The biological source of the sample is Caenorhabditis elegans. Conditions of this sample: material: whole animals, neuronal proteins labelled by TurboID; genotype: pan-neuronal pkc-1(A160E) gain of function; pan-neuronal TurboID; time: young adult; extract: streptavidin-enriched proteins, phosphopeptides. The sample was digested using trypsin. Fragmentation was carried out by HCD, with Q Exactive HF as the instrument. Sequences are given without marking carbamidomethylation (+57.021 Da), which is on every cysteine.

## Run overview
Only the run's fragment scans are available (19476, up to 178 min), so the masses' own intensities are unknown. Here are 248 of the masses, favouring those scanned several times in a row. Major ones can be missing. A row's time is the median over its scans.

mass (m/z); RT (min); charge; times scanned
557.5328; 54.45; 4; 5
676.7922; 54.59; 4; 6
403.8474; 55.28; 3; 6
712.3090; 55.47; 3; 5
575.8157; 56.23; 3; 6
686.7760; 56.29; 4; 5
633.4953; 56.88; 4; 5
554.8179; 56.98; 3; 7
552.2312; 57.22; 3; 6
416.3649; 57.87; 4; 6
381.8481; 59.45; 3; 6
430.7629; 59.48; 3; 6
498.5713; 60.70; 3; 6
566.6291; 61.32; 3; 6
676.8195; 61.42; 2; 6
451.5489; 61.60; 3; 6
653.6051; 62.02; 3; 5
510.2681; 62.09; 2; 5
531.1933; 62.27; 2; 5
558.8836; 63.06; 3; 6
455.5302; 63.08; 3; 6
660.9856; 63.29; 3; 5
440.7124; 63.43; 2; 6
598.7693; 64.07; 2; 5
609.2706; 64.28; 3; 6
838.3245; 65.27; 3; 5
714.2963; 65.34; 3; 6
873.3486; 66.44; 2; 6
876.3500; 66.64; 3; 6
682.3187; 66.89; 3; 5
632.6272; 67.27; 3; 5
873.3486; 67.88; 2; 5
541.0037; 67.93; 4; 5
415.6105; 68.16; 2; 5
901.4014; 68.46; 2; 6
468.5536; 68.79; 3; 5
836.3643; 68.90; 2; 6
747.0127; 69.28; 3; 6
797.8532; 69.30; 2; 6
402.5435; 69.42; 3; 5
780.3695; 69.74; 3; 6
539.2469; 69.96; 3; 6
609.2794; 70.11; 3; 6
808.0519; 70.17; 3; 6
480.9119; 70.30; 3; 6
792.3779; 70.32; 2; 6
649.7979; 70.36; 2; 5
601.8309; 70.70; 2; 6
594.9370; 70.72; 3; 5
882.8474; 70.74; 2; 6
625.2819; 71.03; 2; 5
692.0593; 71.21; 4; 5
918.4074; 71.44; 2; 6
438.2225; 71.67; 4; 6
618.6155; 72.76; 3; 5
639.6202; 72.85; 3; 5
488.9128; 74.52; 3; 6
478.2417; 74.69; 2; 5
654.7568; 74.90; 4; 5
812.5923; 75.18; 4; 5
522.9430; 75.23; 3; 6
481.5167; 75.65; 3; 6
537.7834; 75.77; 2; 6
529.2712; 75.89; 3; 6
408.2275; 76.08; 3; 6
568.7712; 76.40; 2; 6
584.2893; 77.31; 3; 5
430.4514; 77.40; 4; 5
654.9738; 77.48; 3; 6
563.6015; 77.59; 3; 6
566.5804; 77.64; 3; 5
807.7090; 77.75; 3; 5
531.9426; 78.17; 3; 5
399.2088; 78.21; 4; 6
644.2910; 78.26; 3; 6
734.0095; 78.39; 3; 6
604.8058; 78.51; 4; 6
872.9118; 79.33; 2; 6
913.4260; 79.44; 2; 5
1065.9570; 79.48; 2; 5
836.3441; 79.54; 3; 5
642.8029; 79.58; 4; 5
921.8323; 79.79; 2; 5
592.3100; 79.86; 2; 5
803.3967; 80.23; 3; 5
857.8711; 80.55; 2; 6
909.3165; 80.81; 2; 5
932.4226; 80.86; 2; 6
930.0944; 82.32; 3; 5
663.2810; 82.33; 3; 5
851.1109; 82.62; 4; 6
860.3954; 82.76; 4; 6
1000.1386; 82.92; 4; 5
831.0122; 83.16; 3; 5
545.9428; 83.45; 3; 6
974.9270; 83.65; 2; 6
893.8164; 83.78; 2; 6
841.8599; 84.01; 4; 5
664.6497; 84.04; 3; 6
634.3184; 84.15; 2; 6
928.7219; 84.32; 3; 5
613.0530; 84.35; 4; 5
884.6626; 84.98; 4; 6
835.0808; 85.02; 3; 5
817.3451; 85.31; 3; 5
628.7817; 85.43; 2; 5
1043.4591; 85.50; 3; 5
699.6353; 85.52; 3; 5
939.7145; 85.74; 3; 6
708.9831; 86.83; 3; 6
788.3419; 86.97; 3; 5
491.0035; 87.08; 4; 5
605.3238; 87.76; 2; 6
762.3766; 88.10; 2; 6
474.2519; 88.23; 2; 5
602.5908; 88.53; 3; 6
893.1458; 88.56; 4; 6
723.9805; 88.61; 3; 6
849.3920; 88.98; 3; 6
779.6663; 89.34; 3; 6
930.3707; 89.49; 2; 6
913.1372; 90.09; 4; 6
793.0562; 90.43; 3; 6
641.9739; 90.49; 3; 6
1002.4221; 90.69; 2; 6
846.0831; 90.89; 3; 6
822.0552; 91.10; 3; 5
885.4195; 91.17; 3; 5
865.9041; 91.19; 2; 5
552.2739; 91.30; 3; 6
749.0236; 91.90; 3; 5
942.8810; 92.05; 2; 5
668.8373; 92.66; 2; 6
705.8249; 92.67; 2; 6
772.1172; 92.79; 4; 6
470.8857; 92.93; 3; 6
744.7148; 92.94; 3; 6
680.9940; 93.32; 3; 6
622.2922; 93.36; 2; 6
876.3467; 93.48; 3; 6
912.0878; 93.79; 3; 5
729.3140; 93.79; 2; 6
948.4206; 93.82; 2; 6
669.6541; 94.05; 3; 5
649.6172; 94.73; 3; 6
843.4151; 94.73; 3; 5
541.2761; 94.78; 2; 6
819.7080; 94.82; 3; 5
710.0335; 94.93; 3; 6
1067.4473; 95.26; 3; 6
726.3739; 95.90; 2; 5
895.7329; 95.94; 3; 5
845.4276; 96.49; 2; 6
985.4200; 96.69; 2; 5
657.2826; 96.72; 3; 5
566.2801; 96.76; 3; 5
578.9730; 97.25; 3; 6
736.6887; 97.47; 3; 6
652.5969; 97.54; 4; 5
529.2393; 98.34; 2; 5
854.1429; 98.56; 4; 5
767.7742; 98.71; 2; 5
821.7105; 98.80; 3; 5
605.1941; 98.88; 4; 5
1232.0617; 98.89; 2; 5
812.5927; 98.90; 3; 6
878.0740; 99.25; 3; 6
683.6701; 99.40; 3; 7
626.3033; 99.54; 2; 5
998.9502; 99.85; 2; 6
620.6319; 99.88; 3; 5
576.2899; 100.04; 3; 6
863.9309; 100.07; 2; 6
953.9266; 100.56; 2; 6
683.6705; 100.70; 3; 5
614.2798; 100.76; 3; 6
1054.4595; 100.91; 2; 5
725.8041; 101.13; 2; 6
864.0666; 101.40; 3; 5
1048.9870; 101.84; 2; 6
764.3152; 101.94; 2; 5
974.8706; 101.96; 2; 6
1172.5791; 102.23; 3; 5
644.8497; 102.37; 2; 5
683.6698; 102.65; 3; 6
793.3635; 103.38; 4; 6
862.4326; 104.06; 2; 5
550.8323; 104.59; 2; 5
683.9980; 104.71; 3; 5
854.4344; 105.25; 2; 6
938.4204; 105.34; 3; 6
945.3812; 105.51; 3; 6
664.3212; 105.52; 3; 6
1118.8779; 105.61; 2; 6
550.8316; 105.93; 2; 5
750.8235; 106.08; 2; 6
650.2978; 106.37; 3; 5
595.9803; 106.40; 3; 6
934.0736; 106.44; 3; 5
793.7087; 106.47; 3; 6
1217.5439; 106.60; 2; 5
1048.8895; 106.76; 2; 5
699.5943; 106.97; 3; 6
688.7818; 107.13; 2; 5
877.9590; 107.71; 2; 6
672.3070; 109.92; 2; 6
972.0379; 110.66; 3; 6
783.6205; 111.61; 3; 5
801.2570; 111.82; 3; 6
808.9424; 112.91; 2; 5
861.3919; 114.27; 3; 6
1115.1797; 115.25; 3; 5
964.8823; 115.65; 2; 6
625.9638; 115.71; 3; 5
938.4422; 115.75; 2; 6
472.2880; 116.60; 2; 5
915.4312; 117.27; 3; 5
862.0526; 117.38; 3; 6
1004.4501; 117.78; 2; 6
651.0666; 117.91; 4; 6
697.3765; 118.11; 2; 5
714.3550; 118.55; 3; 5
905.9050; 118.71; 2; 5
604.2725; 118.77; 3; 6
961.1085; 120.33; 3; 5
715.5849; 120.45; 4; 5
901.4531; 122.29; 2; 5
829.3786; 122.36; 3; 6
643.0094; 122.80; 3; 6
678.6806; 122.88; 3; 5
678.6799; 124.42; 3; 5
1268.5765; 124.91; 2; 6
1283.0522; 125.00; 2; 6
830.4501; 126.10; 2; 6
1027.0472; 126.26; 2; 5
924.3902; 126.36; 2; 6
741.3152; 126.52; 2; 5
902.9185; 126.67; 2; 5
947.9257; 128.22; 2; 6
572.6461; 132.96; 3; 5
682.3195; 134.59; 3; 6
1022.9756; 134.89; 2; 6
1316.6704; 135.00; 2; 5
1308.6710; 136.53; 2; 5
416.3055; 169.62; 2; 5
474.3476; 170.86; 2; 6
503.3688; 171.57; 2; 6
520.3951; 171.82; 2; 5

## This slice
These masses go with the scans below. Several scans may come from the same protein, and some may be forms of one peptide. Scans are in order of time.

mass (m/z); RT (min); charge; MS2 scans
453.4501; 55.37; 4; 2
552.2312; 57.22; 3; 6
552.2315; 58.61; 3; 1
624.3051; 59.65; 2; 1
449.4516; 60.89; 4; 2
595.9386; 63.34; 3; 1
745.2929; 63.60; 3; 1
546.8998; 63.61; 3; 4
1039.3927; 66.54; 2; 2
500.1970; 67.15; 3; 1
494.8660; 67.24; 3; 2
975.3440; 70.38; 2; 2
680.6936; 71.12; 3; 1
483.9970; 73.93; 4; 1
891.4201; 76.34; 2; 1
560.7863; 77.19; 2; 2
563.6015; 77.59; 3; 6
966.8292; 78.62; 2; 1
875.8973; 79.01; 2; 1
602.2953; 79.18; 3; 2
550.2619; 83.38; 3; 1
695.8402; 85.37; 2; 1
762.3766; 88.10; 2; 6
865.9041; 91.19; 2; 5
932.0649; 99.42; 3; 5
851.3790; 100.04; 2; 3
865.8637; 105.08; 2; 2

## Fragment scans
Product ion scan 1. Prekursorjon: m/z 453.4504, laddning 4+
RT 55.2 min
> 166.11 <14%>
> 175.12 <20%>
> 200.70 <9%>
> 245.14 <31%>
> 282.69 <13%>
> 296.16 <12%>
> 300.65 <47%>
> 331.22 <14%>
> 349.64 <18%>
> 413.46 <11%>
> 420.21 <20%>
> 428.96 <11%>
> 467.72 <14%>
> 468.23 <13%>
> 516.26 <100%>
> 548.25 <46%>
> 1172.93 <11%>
Peptide call: RGHS(ph)PTPGQYM(ox)GDRR [75%]; RGHSPT(ph)PGQYM(ox)GDRR [15%]
Protein: RRM domain-containing protein (rsp-8, Q9XTZ2)
Marked peaks, taking the likeliest candidate: 166.11: y2²⁺; 175.12: y1; 296.16: internal-PTP; 331.22: y2; 349.64: b6-H2O²⁺; 420.21: b4-H3PO4; 428.96: prec-H3PO4⁴⁺; 516.26: y9-CH4SO²⁺; 548.25: y9²⁺

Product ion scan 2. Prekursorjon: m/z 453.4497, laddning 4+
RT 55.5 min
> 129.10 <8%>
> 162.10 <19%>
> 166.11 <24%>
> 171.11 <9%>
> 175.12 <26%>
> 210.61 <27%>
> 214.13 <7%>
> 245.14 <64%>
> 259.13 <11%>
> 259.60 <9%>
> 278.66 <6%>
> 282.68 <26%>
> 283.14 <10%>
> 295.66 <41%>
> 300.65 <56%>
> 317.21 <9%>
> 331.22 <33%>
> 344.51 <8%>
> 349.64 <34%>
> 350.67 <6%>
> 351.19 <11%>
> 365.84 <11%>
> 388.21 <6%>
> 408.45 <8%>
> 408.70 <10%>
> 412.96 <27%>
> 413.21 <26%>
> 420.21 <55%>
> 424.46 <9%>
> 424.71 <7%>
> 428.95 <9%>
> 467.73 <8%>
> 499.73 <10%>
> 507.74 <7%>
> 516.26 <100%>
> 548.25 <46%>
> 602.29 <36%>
Peptide call: RGHS(ph)PTPGQYM(ox)GDRR [95%]
Protein: RRM domain-containing protein (rsp-8, Q9XTZ2)
Marked peaks: 166.11: y2²⁺; 175.12: y1; 210.61: b4-H3PO4²⁺; 214.13: b2; 259.13: b5-H3PO4²⁺; 259.60: b4²⁺; 283.14: internal-PGQ; 331.22: y2; 349.64: b6-H2O²⁺; 351.19: b3; 365.84: y9³⁺; 420.21: b4-H3PO4; 428.95: prec-H3PO4⁴⁺; 467.73: y8-CH4SO²⁺; 499.73: y8²⁺; 516.26: y9-CH4SO²⁺; 548.25: y9²⁺

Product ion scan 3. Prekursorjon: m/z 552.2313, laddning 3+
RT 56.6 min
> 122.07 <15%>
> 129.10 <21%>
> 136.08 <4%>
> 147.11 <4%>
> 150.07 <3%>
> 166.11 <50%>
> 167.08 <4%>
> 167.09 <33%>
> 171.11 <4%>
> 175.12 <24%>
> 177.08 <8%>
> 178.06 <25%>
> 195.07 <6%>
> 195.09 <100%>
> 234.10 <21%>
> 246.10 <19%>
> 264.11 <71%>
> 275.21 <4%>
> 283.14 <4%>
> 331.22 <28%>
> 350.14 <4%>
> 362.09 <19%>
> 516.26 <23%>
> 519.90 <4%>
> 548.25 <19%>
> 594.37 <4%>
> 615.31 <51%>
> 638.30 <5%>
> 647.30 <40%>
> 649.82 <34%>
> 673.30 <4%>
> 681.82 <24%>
Against scan 2, the neutral mass is about 156.10 Da lighter. Shared peaks include that scan's y1, y2, y2²⁺ and y9²⁺. Moved by the same mass: that scan's b3 to 195.09 (b2 here).
Peptide call: GHS(ph)PTPGQYM(ox)GDRR [90%]
Protein: RRM domain-containing protein (rsp-8, Q9XTZ2)
Marked peaks: 136.08: Y immonium; 166.11: y2²⁺; 167.09: a2; 175.12: y1; 177.08: b2-H2O; 195.09: b2; 264.11: b3-H3PO4; 283.14: internal-PGQ; 331.22: y2; 362.09: b3; 516.26: y9-CH4SO²⁺; 548.25: y9²⁺; 615.31: y11-CH4SO²⁺; 638.30: y11-H2O²⁺; 647.30: y11²⁺; 681.82: y12-H3PO4²⁺

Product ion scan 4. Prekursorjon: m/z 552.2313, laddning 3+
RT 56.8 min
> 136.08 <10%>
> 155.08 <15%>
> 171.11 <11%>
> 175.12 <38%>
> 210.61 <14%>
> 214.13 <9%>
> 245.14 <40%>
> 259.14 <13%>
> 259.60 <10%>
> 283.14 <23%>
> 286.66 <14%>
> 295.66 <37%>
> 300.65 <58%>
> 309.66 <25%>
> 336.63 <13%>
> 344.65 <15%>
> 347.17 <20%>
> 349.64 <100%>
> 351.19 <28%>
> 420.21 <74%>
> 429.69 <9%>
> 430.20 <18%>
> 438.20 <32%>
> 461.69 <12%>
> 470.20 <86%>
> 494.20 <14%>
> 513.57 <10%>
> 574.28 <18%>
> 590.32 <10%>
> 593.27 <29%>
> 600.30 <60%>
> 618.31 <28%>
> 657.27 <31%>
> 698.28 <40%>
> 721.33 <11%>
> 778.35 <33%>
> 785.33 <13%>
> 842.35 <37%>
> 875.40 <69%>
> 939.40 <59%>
Relative to scan 2, this peptide measures about 156.10 Da lighter. Shared peaks include that scan's b2, b3, b4²⁺ and y1. Moved by the same mass, divided by the ion's charge: scan 2's y9²⁺ to 470.20 (y8²⁺ here).
Peptide call: RGHS(ph)PTPGQYM(ox)GDR [99%]
Protein: RRM domain-containing protein (rsp-8, Q9XTZ2)
Marked peaks: 136.08: Y immonium; 155.08: internal-PG; 175.12: y1; 210.61: b4-H3PO4²⁺; 214.13: b2; 259.14: b5-H3PO4²⁺; 259.60: b4²⁺; 283.14: internal-PGQ; 309.66: b6-H3PO4²⁺; 347.17: y3; 349.64: b6-H2O²⁺; 351.19: b3; 420.21: b4-H3PO4; 430.20: y4-CH4SO; 438.20: y8-CH4SO²⁺; 461.69: y8-NH3²⁺; 470.20: y8²⁺; 494.20: y4; 593.27: y5-CH4SO; 618.31: b6-H3PO4; 657.27: y5; 698.28: b6-H2O; 721.33: y6-CH4SO; 778.35: y7-CH4SO; 785.33: y6; 842.35: y7; 875.40: y8-CH4SO; 939.40: y8

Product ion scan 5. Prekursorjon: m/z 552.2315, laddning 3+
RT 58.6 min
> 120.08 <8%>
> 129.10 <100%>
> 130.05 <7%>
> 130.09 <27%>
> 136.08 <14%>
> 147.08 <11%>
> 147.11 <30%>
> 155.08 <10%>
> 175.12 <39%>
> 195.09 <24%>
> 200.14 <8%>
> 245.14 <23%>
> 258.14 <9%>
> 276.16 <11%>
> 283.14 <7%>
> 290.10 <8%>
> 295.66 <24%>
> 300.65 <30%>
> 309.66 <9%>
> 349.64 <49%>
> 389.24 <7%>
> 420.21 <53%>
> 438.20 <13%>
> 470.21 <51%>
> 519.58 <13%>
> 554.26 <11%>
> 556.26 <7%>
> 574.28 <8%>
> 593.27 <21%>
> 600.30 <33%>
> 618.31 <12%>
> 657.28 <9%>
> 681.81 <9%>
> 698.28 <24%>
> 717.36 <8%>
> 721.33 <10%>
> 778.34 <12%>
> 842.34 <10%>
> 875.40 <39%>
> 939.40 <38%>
Same precursor as scan 4, but 2 min later. Recurring here: that scan's y1, y7, y8 and y8²⁺.
Peptide call: RGHS(ph)PTPGQYM(ox)GDR [90%]
Protein: RRM domain-containing protein (rsp-8, Q9XTZ2)
Marked peaks: 136.08: Y immonium; 175.12: y1; 283.14: internal-PGQ; 309.66: b6-H3PO4²⁺; 349.64: b6-H2O²⁺; 420.21: b4-H3PO4; 438.20: y8-CH4SO²⁺; 470.21: y8²⁺; 593.27: y5-CH4SO; 618.31: b6-H3PO4; 698.28: b6-H2O; 721.33: y6-CH4SO; 842.34: y7; 875.40: y8-CH4SO; 939.40: y8

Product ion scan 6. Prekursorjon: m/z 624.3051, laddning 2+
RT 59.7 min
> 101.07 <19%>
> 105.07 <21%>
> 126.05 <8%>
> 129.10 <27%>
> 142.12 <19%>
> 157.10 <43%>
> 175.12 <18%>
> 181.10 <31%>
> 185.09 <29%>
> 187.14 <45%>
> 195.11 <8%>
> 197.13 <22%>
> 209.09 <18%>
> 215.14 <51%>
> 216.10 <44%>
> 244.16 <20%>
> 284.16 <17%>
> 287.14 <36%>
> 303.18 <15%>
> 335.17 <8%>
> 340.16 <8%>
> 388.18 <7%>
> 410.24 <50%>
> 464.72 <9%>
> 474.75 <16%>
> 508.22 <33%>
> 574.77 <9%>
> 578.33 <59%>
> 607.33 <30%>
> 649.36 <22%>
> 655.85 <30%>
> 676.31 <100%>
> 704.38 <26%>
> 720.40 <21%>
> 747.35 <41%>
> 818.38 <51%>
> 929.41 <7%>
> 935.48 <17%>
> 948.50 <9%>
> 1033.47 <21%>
Peptide call: LTSQAAPAPS(ph)PK [99%]
Protein: B30.2/SPRY domain-containing protein (hrpu-1, B9WRU1)
Marked peaks: 101.07: Q immonium; 129.10: y1-H2O; 187.14: a2; 197.13: b2-H2O; 215.14: b2; 216.10: internal-SQ; 244.16: y2; 284.16: b3-H2O; 287.14: internal-SQA; 388.18: internal-TSQA; 410.24: y4-H3PO4; 464.72: y9-H2O²⁺; 508.22: y4; 578.33: y6-H3PO4; 649.36: y7-H3PO4; 676.31: y6; 720.40: y8-H3PO4; 747.35: y7; 818.38: y8; 929.41: y9-NH3; 935.48: y10-H3PO4; 1033.47: y10

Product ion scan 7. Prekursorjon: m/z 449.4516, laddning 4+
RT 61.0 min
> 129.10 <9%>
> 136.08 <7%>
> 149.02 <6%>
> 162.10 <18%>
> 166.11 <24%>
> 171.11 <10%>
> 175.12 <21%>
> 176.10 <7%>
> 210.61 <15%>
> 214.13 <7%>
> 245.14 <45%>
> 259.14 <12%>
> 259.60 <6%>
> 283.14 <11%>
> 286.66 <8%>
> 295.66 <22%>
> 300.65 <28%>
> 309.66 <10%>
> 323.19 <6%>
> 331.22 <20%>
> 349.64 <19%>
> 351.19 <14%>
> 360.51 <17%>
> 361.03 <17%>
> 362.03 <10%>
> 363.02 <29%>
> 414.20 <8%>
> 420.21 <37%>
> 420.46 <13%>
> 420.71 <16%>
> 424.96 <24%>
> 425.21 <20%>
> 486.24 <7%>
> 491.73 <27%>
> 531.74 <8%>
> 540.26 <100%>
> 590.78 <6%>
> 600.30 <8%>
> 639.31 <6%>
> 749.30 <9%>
Against scan 2, the neutral mass is about 15.99 Da lighter. The peaks in common include scan 2's b2, b3, b4²⁺, y1, y2 and y2²⁺. Moved by the same mass, divided by the ion's charge: scan 2's y8²⁺ to 491.73, y9²⁺ to 540.26, y9³⁺ to 360.51.
Peptide call: RGHS(ph)PTPGQYMGDRR [99%]
Protein: RRM domain-containing protein (rsp-8, Q9XTZ2)
Marked peaks: 136.08: Y immonium; 166.11: y2²⁺; 175.12: y1; 176.10: b3²⁺; 210.61: b4-H3PO4²⁺; 214.13: b2; 259.14: b5-H3PO4²⁺; 259.60: b4²⁺; 283.14: internal-PGQ; 309.66: b6-H3PO4²⁺; 323.19: a3; 331.22: y2; 349.64: b6-H2O²⁺; 351.19: b3; 360.51: y9³⁺; 420.21: b4-H3PO4; 424.96: prec-H3PO4⁴⁺; 425.21: prec-H3PO4⁴⁺ M+1; 486.24: y4-NH3; 491.73: y8²⁺; 531.74: y9-NH3²⁺; 540.26: y9²⁺; 590.78: y10²⁺; 639.31: y11²⁺

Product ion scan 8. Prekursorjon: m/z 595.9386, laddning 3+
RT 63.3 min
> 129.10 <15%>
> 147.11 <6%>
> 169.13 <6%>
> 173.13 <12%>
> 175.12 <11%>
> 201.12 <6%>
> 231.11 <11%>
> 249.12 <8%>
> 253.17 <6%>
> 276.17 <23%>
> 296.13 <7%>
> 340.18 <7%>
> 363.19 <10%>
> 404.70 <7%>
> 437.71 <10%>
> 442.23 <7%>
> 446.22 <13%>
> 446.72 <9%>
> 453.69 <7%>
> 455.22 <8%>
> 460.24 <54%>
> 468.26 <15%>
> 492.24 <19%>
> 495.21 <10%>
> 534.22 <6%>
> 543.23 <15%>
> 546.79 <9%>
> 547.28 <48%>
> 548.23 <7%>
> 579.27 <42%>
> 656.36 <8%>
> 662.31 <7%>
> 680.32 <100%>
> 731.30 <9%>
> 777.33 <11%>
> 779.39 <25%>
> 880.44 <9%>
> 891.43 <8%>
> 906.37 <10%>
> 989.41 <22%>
Peptide call: LRES(ph)PNETVTSSETR [99%]
Protein: TPR_MLP1_2 domain-containing protein (npp-21, Q5WRT9)
Marked peaks: 173.13: internal-TV-CO; 175.12: y1; 201.12: internal-TV; 253.17: b2-NH3; 276.17: y2; 340.18: b6-H3PO4²⁺; 404.70: b7-H3PO4²⁺; 453.69: b7²⁺; 455.22: b8-H3PO4²⁺; 468.26: b4-H3PO4; 492.24: y4; 495.21: b8-H2O²⁺; 548.23: b4-H2O; 579.27: y5; 662.31: y6-H2O; 680.32: y6; 777.33: b6; 779.39: y7; 880.44: y8; 906.37: b7; 989.41: b8-H2O

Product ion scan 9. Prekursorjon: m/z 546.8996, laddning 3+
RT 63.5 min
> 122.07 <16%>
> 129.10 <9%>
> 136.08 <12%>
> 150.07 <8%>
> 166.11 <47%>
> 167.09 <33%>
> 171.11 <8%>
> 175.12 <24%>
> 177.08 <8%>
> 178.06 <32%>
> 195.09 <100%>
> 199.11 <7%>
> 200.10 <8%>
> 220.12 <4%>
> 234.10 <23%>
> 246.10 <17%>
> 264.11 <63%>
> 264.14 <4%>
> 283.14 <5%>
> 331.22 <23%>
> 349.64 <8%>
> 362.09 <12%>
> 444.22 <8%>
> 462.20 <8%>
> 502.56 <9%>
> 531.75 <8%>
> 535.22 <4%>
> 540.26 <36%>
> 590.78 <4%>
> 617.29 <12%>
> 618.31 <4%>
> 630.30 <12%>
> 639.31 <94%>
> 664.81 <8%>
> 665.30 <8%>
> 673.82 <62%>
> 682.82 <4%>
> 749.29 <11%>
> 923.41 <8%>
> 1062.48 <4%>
Against scan 3, the neutral mass is about 16.00 Da lighter. Recurring here: that scan's b2, b3, y1, y2 and y2²⁺. Moved by the same mass, divided by the ion's charge: scan 3's y9²⁺ to 540.26, y11²⁺ to 639.31.
Peptide call: GHS(ph)PTPGQYMGDRR [90%]
Protein: RRM domain-containing protein (rsp-8, Q9XTZ2)
Marked peaks: 136.08: Y immonium; 166.11: y2²⁺; 167.09: a2; 171.11: internal-PT-CO; 175.12: y1; 177.08: b2-H2O; 195.09: b2; 199.11: internal-PT; 264.11: b3-H3PO4; 283.14: internal-PGQ; 331.22: y2; 362.09: b3; 462.20: b5-H3PO4; 531.75: y9-NH3²⁺; 540.26: y9²⁺; 590.78: y10²⁺; 630.30: y11-H2O²⁺; 639.31: y11²⁺; 673.82: y12-H3PO4²⁺; 1062.48: y9-NH3

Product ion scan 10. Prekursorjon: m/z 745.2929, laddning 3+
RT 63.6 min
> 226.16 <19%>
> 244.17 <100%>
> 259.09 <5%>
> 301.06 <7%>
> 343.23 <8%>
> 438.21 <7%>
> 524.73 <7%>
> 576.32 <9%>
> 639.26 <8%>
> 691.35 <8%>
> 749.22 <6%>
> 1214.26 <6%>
Peptide call: RKQYDS(ph)DGDDDEEEEVPK [90%]
Protein: Nucleolin homolog 1 (nucl-1, O45181)
Marked peaks: 226.16: y2-H2O; 244.17: y2; 259.09: internal-EE; 343.23: y3; 438.21: b7-H3PO4²⁺; 576.32: b4; 639.26: b11-H3PO4²⁺; 691.35: b5

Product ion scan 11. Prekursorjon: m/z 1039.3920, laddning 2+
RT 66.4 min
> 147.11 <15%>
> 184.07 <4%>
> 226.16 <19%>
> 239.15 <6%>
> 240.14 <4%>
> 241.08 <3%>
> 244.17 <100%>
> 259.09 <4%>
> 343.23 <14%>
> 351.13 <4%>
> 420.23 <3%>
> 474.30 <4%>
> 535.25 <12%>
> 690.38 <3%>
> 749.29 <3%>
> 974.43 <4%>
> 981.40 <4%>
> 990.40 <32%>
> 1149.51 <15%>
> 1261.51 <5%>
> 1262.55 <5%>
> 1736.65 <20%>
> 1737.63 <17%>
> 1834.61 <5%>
Relative to scan 10, this peptide measures about 156.09 Da lighter. Shared peaks include scan 10's y2 and y3. Shifted by that mass: scan 10's b4 to 420.23 (b3 here).
Peptide call: KQYDS(ph)DGDDDEEEEVPK [90%]
Protein: Nucleolin homolog 1 (nucl-1, O45181)
Marked peaks: 147.11: y1; 226.16: y2-H2O; 239.15: b2-H2O; 240.14: b2-NH3; 241.08: internal-EE-H2O; 244.17: y2; 259.09: internal-EE; 343.23: y3; 420.23: b3; 535.25: b4; 974.43: y8; 990.40: prec-H3PO4²⁺; 1261.51: y11; 1736.65: b15-H3PO4; 1834.61: b15

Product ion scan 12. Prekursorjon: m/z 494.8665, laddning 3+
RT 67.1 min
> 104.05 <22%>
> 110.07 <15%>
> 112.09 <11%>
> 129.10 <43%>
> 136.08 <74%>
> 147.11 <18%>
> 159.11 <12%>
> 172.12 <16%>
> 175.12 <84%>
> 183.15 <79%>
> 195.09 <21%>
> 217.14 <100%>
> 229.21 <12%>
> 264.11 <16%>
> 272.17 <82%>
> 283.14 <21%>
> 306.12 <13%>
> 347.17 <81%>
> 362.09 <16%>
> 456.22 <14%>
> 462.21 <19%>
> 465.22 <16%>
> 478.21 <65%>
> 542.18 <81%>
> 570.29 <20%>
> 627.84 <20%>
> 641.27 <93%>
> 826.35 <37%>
Against scan 9, this peptide measures about 156.10 Da lighter. The peaks in common include that scan's b2, b3 and y1. Shifted by that mass, divided by the ion's charge: that scan's y9²⁺ to 462.21 (y8²⁺ here).
Peptide call: GHS(ph)PTPGQYMGDR [98%]
Protein: RRM domain-containing protein (rsp-8, Q9XTZ2)
Marked peaks: 104.05: M immonium; 110.07: H immonium; 112.09: R-NH3 immonium; 136.08: Y immonium; 175.12: y1; 195.09: b2; 264.11: b3-H3PO4; 283.14: internal-PGQ; 347.17: y3; 362.09: b3; 462.21: y8²⁺; 478.21: y4; 542.18: b5-H2O; 641.27: y5; 826.35: y7

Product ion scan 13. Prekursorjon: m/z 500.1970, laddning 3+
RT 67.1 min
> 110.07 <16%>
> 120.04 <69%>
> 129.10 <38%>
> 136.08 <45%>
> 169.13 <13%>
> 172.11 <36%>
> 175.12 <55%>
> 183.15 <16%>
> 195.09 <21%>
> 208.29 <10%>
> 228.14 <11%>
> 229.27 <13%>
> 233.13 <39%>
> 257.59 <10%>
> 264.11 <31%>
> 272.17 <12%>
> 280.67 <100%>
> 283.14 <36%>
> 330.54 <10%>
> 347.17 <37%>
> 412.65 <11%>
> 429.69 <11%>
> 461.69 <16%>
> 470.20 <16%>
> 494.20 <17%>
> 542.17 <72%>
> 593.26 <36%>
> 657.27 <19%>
Relative to scan 12, this peptide measures about 15.99 Da heavier. Recurring here: scan 12's b2, y1 and y3. Moved by the same mass, divided by the ion's charge: scan 12's y4 to 494.20, y5 to 657.27, y8²⁺ to 470.20.
Peptide call: GHS(ph)PTPGQYM(ox)GDR [95%]
Protein: RRM domain-containing protein (rsp-8, Q9XTZ2)
Marked peaks: 110.07: H immonium; 136.08: Y immonium; 175.12: y1; 195.09: b2; 264.11: b3-H3PO4; 283.14: internal-PGQ; 347.17: y3; 412.65: b8-H2O²⁺; 461.69: y8-NH3²⁺; 470.20: y8²⁺; 494.20: y4; 542.17: b5-H2O; 593.26: y5-CH4SO; 657.27: y5

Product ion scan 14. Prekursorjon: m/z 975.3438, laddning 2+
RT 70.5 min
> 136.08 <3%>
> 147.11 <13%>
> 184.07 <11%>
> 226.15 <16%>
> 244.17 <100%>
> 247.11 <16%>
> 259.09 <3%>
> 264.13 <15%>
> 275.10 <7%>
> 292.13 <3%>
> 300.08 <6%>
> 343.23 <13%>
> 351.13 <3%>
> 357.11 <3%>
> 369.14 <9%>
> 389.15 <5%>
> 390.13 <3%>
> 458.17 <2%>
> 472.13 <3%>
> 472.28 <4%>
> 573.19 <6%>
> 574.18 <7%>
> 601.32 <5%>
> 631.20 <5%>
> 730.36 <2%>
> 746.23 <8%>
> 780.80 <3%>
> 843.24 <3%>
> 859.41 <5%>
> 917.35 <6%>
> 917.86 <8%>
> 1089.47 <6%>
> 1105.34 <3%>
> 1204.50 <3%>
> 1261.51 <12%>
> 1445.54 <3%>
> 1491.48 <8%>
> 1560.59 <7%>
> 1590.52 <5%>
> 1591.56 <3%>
Compared with scan 11, the neutral mass is about 128.10 Da lighter. The peaks in common include that scan's y1, y2, y3 and y11. Moved by the same mass: that scan's b3 to 292.13 (b2 here).
Peptide call: QYDS(ph)DGDDDEEEEVPK [99%]
Protein: Nucleolin homolog 1 (nucl-1, O45181)
Marked peaks: 136.08: Y immonium; 147.11: y1; 226.15: y2-H2O; 244.17: y2; 259.09: internal-EE; 264.13: a2; 275.10: b2-NH3; 292.13: b2; 343.23: y3; 389.15: b3-H2O; 390.13: b3-NH3; 472.28: y4; 601.32: y5; 730.36: y6; 780.80: y14-H3PO4²⁺; 859.41: y7; 1089.47: y9; 1204.50: y10; 1261.51: y11; 1445.54: y13-H3PO4; 1560.59: y14-H3PO4

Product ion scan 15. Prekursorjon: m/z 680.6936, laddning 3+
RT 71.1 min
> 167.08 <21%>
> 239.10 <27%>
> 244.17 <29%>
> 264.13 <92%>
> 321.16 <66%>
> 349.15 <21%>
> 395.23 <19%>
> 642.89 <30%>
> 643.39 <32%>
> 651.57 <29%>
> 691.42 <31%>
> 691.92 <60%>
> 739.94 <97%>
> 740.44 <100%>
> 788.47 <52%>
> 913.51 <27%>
Peptide call: EAS(ph)PPPPPPPPRPSALKPK [90%]
Protein: B30.2/SPRY domain-containing protein (hrpu-1, B9WRU1)
Marked peaks: 244.17: y2; 642.89: y12²⁺; 643.39: y12²⁺ M+1; 691.42: y13²⁺; 739.94: y14²⁺; 740.44: y14²⁺ M+1; 788.47: y15²⁺

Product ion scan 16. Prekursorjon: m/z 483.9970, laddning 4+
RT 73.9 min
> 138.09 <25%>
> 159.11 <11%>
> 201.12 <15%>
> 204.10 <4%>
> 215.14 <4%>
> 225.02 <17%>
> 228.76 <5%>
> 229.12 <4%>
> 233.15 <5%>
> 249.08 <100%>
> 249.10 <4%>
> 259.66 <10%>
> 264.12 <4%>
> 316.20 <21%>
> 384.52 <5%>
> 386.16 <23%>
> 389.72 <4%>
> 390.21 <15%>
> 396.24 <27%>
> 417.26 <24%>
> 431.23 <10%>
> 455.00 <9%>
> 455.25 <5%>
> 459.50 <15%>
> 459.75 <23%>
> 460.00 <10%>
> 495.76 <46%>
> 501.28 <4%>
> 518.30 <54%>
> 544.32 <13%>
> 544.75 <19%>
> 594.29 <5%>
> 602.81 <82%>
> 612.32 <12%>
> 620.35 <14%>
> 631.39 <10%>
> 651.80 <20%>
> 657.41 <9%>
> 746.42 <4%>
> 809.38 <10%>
Peptide call: RGLS(ph)PERPDVDLTNRK [90%]
Protein: Neurabin-1 (nab-1, H2KYW1)
Marked peaks: 201.12: internal-DL-CO; 215.14: internal-LT; 229.12: internal-DL; 259.66: y4²⁺; 316.20: y5²⁺; 389.72: b7-H3PO4²⁺; 396.24: b4-H3PO4; 417.26: y3; 459.50: prec-H3PO4⁴⁺; 495.76: b9-H3PO4²⁺; 501.28: y4-NH3; 518.30: y4; 544.75: b9²⁺; 594.29: b10²⁺; 602.81: b11-H3PO4²⁺; 631.39: y5; 651.80: b11²⁺; 746.42: y6

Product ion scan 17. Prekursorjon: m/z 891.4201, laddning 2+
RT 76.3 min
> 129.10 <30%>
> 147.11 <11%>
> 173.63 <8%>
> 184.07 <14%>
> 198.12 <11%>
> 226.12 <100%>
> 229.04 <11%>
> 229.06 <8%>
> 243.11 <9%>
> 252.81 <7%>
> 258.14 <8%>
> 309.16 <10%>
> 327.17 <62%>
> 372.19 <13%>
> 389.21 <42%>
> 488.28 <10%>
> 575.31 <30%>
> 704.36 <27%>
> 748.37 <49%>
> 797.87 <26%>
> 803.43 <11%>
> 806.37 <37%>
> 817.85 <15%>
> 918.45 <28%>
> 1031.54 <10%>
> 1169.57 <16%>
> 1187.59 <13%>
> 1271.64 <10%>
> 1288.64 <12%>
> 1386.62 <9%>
Peptide call: VAPQTS(ph)SIDVESVNQK [55%]; VAPQTSS(ph)IDVESVNQK [35%]; VAPQT(ph)SSIDVESVNQK [5%]
Protein: FHA domain-containing protein (edc-4, A0A8S4QCB9)
Marked peaks, taking the likeliest candidate: 129.10: y1-H2O; 147.11: y1; 198.12: internal-PQ-CO; 226.12: internal-PQ; 243.11: internal-NQ; 258.14: y2-NH3; 309.16: internal-PQT-H2O; 327.17: internal-PQT; 372.19: y3-NH3; 389.21: y3; 488.28: y4; 575.31: y5; 704.36: y6; 803.43: y7; 806.37: y14²⁺; 918.45: y8; 1031.54: y9; 1187.59: y11-H3PO4; 1288.64: y12-H3PO4; 1386.62: y12

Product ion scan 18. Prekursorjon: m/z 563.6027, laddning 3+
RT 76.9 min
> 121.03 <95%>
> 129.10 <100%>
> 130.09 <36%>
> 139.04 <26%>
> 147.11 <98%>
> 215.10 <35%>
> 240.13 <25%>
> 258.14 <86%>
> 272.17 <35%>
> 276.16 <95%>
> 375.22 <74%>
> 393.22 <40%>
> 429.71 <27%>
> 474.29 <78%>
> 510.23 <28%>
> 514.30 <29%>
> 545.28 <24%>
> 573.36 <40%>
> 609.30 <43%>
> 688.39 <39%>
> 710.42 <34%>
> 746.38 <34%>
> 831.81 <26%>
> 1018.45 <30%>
Peptide call: VDSHGLQS(ph)PDVVVEK [99%]
Protein: FHA domain-containing protein (edc-4, A0A8S4QCB9)
Marked peaks: 129.10: y1-H2O; 130.09: y1-NH3; 147.11: y1; 215.10: b2; 258.14: y2-H2O; 276.16: y2; 375.22: y3; 393.22: y7²⁺; 474.29: y4; 573.36: y5; 609.30: b6; 688.39: y6; 746.38: y14-H3PO4²⁺; 1018.45: b10-H3PO4

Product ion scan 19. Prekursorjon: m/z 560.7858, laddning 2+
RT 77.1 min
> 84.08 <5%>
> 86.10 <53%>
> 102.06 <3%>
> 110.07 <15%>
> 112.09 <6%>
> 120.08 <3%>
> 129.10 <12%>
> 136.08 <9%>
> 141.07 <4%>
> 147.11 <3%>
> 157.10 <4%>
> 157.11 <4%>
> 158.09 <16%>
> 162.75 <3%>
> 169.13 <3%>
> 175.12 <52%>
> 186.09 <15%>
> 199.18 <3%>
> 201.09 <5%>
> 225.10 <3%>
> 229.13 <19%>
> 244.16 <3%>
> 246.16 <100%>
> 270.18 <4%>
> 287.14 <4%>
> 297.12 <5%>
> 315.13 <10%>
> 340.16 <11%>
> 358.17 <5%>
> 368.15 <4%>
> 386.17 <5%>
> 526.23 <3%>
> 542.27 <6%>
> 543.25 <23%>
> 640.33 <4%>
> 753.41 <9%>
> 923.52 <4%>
Peptide call: no peptide assigned

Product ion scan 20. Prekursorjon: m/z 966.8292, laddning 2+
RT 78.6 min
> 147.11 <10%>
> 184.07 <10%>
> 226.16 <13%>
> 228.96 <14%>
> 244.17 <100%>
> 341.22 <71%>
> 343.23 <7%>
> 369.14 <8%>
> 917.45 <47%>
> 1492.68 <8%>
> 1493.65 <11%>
Peptide call: (pyro)-QYDS(ph)DGDDDEEEEVPK [40%]; (pyro)-QY(ph)DSDGDDDEEEEVPK [20%]
Protein: Nucleolin homolog 1 (nucl-1, O45181), if the peptide is right
Marked peaks, taking the likeliest candidate: 147.11: y1; 226.16: y2-H2O; 244.17: y2; 343.23: y3

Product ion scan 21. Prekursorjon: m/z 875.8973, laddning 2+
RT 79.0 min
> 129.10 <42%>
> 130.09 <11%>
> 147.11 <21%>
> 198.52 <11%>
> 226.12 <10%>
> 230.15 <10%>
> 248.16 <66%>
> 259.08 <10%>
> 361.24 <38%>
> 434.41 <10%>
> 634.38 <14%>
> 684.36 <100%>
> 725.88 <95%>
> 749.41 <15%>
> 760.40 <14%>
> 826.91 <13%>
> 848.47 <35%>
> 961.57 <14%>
Peptide call: DST(ph)PDGHIVDSSVITK [95%]; DS(ph)TPDGHIVDSSVITK [5%]
Protein: Protein hsr-9 (hsr-9, Q7JKP6)
Marked peaks, taking the likeliest candidate: 129.10: y1-H2O; 130.09: y1-NH3; 147.11: y1; 230.15: y2-H2O; 248.16: y2; 361.24: y3; 634.38: y6; 684.36: y13²⁺; 725.88: y14-H3PO4²⁺; 749.41: y7; 826.91: prec-H3PO4²⁺; 848.47: y8

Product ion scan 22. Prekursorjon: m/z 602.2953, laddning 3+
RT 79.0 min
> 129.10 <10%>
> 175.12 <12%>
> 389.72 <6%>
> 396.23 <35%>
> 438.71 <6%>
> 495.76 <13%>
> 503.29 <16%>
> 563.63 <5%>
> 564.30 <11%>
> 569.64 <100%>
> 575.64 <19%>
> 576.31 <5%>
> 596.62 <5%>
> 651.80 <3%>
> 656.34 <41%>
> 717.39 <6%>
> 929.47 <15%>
Peptide call: RGLS(ph)PERPDVDLTNR [90%]
Protein: Neurabin-1 (nab-1, H2KYW1)
Marked peaks: 175.12: y1; 389.72: b7-H3PO4²⁺; 396.23: b4-H3PO4; 438.71: b7²⁺; 495.76: b9-H3PO4²⁺; 503.29: y4; 569.64: prec-H3PO4³⁺; 596.62: prec-NH3³⁺; 651.80: b11²⁺; 656.34: y11²⁺; 717.39: y6; 929.47: y8

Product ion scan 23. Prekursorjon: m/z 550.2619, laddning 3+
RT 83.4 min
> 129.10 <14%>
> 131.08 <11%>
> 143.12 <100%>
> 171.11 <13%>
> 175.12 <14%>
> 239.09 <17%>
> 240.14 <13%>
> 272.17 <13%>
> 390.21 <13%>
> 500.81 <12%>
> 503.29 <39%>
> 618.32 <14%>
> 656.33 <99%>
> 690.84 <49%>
Compared with scan 22, this peptide measures about 156.10 Da lighter. Shared peaks include that scan's y1, y4 and y11²⁺.
Peptide call: GLS(ph)PERPDVDLTNR [90%]
Protein: Neurabin-1 (nab-1, H2KYW1)
Marked peaks: 143.12: a2; 171.11: b2; 175.12: y1; 390.21: y3; 503.29: y4; 618.32: y5; 656.33: y11²⁺; 690.84: y12-H3PO4²⁺

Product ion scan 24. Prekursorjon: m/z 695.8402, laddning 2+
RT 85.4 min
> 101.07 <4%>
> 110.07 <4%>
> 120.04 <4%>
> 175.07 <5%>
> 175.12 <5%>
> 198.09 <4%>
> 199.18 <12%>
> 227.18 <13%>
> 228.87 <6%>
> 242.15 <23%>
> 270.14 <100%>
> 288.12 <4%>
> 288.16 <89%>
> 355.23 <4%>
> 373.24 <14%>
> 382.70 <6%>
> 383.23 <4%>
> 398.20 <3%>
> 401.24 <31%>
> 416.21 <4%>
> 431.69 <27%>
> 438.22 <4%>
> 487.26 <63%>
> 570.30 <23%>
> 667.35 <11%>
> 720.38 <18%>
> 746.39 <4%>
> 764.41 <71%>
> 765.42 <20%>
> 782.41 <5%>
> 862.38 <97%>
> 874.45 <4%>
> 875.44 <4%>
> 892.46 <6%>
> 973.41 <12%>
Peptide call: SSLLQPPT(ph)PSQR [98%]
Protein: FHA domain-containing protein (edc-4, A0A8S4QCB9)
Marked peaks: 101.07: Q immonium; 175.07: b2; 175.12: y1; 199.18: internal-LL-CO; 227.18: internal-LL; 242.15: internal-LQ; 270.14: b3-H2O; 288.16: b3; 355.23: internal-LLQ; 373.24: a4; 382.70: y7-H3PO4²⁺; 383.23: b4-H2O; 401.24: b4; 431.69: y7²⁺; 487.26: y4; 570.30: y5-H3PO4; 667.35: y6-H3PO4; 764.41: y7-H3PO4; 862.38: y7; 892.46: y8-H3PO4; 973.41: y8-NH3

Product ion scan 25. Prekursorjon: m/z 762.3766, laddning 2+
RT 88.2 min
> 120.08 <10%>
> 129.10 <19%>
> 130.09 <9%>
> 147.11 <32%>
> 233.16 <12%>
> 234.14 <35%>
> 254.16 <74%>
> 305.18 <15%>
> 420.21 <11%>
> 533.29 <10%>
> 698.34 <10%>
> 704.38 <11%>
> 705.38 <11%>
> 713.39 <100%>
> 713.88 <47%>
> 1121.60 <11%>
Peptide call: RPS(ph)IENLTIDASK [70%]; RPSIENLT(ph)IDASK [25%]
Protein: Kinesin-like protein (krp95, Q9GV92)
Marked peaks, taking the likeliest candidate: 129.10: y1-H2O; 130.09: y1-NH3; 147.11: y1; 234.14: y2; 254.16: b2; 305.18: y3; 420.21: y4; 533.29: y5; 713.39: prec-H3PO4²⁺; 1121.60: b10-H3PO4

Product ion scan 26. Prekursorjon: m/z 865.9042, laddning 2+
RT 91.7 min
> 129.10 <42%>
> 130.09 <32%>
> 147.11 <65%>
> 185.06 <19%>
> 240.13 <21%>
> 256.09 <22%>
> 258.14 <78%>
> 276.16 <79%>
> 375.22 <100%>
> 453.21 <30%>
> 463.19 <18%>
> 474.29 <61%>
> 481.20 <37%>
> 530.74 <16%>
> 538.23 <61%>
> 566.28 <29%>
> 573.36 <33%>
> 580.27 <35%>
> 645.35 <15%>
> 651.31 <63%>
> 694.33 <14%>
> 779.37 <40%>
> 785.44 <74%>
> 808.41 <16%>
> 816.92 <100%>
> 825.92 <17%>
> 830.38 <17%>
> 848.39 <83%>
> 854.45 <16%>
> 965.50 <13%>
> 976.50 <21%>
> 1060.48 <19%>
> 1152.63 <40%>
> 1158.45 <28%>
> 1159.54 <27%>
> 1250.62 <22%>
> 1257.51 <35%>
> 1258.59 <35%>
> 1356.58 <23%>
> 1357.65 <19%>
Compared with scan 18, this peptide measures about 42.01 Da heavier. Shared peaks include that scan's y1, y2, y3, y4 and y5. Moved by the same mass: that scan's b6 to 651.31.
Peptide call: (ac)-VDSHGLQS(ph)PDVVVEK [99%]
Protein: FHA domain-containing protein (edc-4, A0A8S4QCB9)
Marked peaks: 129.10: y1-H2O; 130.09: y1-NH3; 147.11: y1; 258.14: y2-H2O; 276.16: y2; 375.22: y3; 453.21: a4; 463.19: b4-H2O; 474.29: y4; 481.20: b4; 530.74: b10-H3PO4²⁺; 538.23: b5; 573.36: y5; 580.27: b11-H3PO4²⁺; 645.35: y12-H3PO4²⁺; 651.31: b6; 694.33: y12²⁺; 779.37: b7; 785.44: y7; 816.92: prec-H3PO4²⁺; 848.39: b8-H3PO4; 1060.48: b10-H3PO4; 1152.63: y11-H3PO4; 1158.45: b10; 1159.54: b11-H3PO4; 1257.51: b11; 1356.58: b12

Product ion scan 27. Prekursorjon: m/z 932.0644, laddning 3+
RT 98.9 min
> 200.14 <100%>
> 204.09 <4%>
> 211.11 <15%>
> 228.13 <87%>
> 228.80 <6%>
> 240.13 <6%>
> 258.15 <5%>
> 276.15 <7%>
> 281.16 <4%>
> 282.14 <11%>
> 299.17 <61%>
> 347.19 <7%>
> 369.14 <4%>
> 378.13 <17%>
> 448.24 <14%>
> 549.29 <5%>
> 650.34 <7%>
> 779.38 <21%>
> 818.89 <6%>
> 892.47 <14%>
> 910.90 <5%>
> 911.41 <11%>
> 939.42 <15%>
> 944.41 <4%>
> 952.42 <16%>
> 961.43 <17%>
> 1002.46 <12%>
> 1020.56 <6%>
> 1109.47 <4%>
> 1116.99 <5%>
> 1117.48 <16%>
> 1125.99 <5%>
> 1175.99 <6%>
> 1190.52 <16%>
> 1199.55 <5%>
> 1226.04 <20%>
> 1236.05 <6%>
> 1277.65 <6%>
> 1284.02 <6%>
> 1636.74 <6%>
Peptide call: NLAFDDVTS(ph)DEDDEQKIETTTAEK [85%]; NLAFDDVT(ph)SDEDDEQKIETTTAEK [10%]
Protein: Snurportin-1 (CELE_F23F1.5, O17066)
Marked peaks, taking the likeliest candidate: 200.14: a2; 211.11: b2-NH3; 228.13: b2; 258.15: y2-H2O; 276.15: y2; 281.16: b3-H2O; 282.14: b3-NH3; 299.17: b3; 347.19: y3; 378.13: internal-FDD; 448.24: y4; 549.29: y5; 650.34: y6; 779.38: y7; 818.89: y14²⁺; 892.47: y8; 910.90: y16-H3PO4²⁺; 961.43: y17-H3PO4²⁺; 1020.56: y9; 1117.48: y19²⁺; 1125.99: y20-H3PO4²⁺; 1199.55: y21-H3PO4²⁺; 1277.65: y11; 1284.02: y22²⁺; 1636.74: y14

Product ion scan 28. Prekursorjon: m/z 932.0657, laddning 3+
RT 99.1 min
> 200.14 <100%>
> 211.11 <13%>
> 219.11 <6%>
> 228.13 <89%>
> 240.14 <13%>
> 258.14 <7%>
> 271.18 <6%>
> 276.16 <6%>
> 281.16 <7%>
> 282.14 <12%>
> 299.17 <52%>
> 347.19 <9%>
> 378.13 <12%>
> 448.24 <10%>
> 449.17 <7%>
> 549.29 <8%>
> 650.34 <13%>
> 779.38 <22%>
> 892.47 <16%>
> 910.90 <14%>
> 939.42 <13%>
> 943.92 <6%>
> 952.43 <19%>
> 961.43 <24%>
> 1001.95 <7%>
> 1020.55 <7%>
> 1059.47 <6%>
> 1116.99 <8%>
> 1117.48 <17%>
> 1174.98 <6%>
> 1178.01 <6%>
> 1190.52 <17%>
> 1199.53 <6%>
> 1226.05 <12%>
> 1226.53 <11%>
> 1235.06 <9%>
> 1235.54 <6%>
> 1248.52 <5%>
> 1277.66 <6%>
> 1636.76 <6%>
The same precursor as scan 27 and at about the same time. Recurring here: that scan's y5, y6, y7, y8, y9, y11, y14 and y19²⁺.
Peptide call: NLAFDDVTS(ph)DEDDEQKIETTTAEK [90%]; NLAFDDVT(ph)SDEDDEQKIETTTAEK [5%]
Protein: Snurportin-1 (CELE_F23F1.5, O17066)
Marked peaks, taking the likeliest candidate: 200.14: a2; 211.11: b2-NH3; 219.11: internal-AF; 228.13: b2; 258.14: y2-H2O; 271.18: a3; 276.16: y2; 281.16: b3-H2O; 282.14: b3-NH3; 299.17: b3; 347.19: y3; 378.13: internal-FDD; 448.24: y4; 449.17: internal-AFDD; 549.29: y5; 650.34: y6; 779.38: y7; 892.47: y8; 910.90: y16-H3PO4²⁺; 961.43: y17-H3PO4²⁺; 1020.55: y9; 1117.48: y19²⁺; 1174.98: y20²⁺; 1199.53: y21-H3PO4²⁺; 1235.06: y22-H3PO4²⁺; 1248.52: y21²⁺; 1277.66: y11; 1636.76: y14

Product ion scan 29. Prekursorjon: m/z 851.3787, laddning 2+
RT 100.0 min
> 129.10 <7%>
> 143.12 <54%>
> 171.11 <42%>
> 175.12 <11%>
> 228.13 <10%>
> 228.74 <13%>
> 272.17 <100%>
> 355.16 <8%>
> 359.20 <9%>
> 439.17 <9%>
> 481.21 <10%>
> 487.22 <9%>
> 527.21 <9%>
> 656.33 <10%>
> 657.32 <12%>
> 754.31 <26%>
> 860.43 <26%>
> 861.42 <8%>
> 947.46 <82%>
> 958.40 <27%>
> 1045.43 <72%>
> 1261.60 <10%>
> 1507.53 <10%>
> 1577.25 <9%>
Peptide call: AVGDSNISGFSLDS(ph)PR [90%]; AVGDSNISGFS(ph)LDSPR [10%]
Protein: Connector enhancer of kinase suppressor of ras (cnk-1, G5EEW9)
Marked peaks, taking the likeliest candidate: 143.12: a2; 171.11: b2; 175.12: y1; 228.13: b3; 272.17: y2; 439.17: y3; 527.21: b6-NH3; 656.33: y6-H3PO4; 657.32: b7; 754.31: y6; 860.43: y8-H3PO4; 947.46: y9-H3PO4; 958.40: y8; 1045.43: y9; 1261.60: y12-H3PO4

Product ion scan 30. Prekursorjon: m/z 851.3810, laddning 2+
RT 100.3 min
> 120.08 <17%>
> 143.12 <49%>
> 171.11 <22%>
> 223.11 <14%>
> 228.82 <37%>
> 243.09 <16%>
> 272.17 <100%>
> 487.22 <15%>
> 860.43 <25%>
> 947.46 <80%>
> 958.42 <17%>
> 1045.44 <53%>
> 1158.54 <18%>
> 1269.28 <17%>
Same precursor as scan 29 and at about the same time. The peaks in common include that scan's b2, y2, y8 and y9.
Peptide call: AVGDSNISGFSLDS(ph)PR [85%]
Protein: Connector enhancer of kinase suppressor of ras (cnk-1, G5EEW9)
Marked peaks: 120.08: F immonium; 143.12: a2; 171.11: b2; 272.17: y2; 860.43: y8-H3PO4; 947.46: y9-H3PO4; 958.42: y8; 1045.44: y9; 1158.54: y10

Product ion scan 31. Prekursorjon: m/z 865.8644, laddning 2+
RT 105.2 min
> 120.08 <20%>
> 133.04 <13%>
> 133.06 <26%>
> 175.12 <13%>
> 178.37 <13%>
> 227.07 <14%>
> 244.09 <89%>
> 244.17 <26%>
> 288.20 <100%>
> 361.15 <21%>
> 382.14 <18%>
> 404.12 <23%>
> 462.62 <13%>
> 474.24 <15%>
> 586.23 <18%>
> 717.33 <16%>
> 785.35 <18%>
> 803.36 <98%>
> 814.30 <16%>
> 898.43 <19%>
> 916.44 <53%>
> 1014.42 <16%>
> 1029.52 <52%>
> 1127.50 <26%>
Peptide call: DQCSLLLSS(ph)EDDLR [85%]; DQCSLLLS(ph)SEDDLR [5%]
Protein: Ectopic P granules protein 2 (epg-2, Q95XR4)
Marked peaks, taking the likeliest candidate: 133.04: C(cam) immonium; 175.12: y1; 227.07: b2-NH3; 244.09: b2; 288.20: y2; 361.15: internal-CSL; 404.12: b3; 474.24: internal-CSLL; 586.23: b5-H2O; 717.33: b6; 803.36: y7-H3PO4; 814.30: y6; 916.44: y8-H3PO4; 1014.42: y8; 1029.52: y9-H3PO4; 1127.50: y9

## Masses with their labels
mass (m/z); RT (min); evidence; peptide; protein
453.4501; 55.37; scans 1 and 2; RGHS(ph)PTPGQYM(ox)GDRR; rsp-8
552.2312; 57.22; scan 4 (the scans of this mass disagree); RGHS(ph)PTPGQYM(ox)GDR; rsp-8
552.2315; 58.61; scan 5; RGHS(ph)PTPGQYM(ox)GDR; rsp-8
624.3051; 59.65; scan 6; LTSQAAPAPS(ph)PK; hrpu-1
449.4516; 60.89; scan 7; RGHS(ph)PTPGQYMGDRR; rsp-8
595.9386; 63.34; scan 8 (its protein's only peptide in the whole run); LRES(ph)PNETVTSSETR; npp-21 (rests on one peptide)
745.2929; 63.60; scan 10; RKQYDS(ph)DGDDDEEEEVPK; nucl-1
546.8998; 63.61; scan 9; GHS(ph)PTPGQYMGDRR; rsp-8
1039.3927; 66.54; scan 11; KQYDS(ph)DGDDDEEEEVPK; nucl-1
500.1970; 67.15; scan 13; GHS(ph)PTPGQYM(ox)GDR; rsp-8
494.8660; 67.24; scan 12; GHS(ph)PTPGQYMGDR; rsp-8
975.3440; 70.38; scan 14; QYDS(ph)DGDDDEEEEVPK; nucl-1
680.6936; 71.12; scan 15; EAS(ph)PPPPPPPPRPSALKPK; hrpu-1
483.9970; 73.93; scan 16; RGLS(ph)PERPDVDLTNRK; nab-1
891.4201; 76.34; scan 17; VAPQTS(ph)SIDVESVNQK (site uncertain); edc-4
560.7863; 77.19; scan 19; unknown; -
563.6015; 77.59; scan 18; VDSHGLQS(ph)PDVVVEK; edc-4
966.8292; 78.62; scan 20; (pyro)-QYDS(ph)DGDDDEEEEVPK (only a guess); nucl-1, if the peptide is right
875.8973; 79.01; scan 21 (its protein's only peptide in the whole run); DST(ph)PDGHIVDSSVITK (site uncertain); hsr-9 (rests on one peptide)
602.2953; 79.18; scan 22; RGLS(ph)PERPDVDLTNR; nab-1
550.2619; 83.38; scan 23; GLS(ph)PERPDVDLTNR; nab-1
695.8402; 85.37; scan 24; SSLLQPPT(ph)PSQR; edc-4
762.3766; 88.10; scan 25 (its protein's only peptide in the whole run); RPS(ph)IENLTIDASK (site uncertain); krp95 (rests on one peptide)
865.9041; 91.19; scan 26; (ac)-VDSHGLQS(ph)PDVVVEK; edc-4
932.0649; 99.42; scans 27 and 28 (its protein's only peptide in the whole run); NLAFDDVTS(ph)DEDDEQKIETTTAEK (site uncertain); Snurportin-1 (O17066) (rests on one peptide)
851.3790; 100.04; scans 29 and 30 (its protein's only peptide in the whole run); AVGDSNISGFSLDS(ph)PR (site uncertain); cnk-1 (rests on one peptide)
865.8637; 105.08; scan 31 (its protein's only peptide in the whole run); DQCSLLLSS(ph)EDDLR (site uncertain); epg-2 (rests on one peptide)

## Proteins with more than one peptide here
- Scans 1, 2, 3, 4, 5, 7, 9, 12 and 13: 4 peptides of RRM domain-containing protein (rsp-8, Q9XTZ2). These scans cover residues 156-170 of its 309 residues.
- Scans 6 and 15: 2 peptides of B30.2/SPRY domain-containing protein (hrpu-1, B9WRU1). These scans cover residues 472-483 and 643-661 of its 1667 residues.
- Scans 10, 11 and 14: 3 peptides of Nucleolin homolog 1 (nucl-1, O45181). These scans cover residues 191-208 of its 798 residues. Scan 20 may belong here too.
- Scans 16, 22 and 23: 3 peptides of Neurabin-1 (nab-1, H2KYW1). These scans cover residues 199-214 of its 721 residues.
- Scans 17, 18, 24 and 26: 3 peptides of FHA domain-containing protein (edc-4, A0A8S4QCB9). These scans cover residues 2-16, 514-529 and 818-829 of its 845 residues.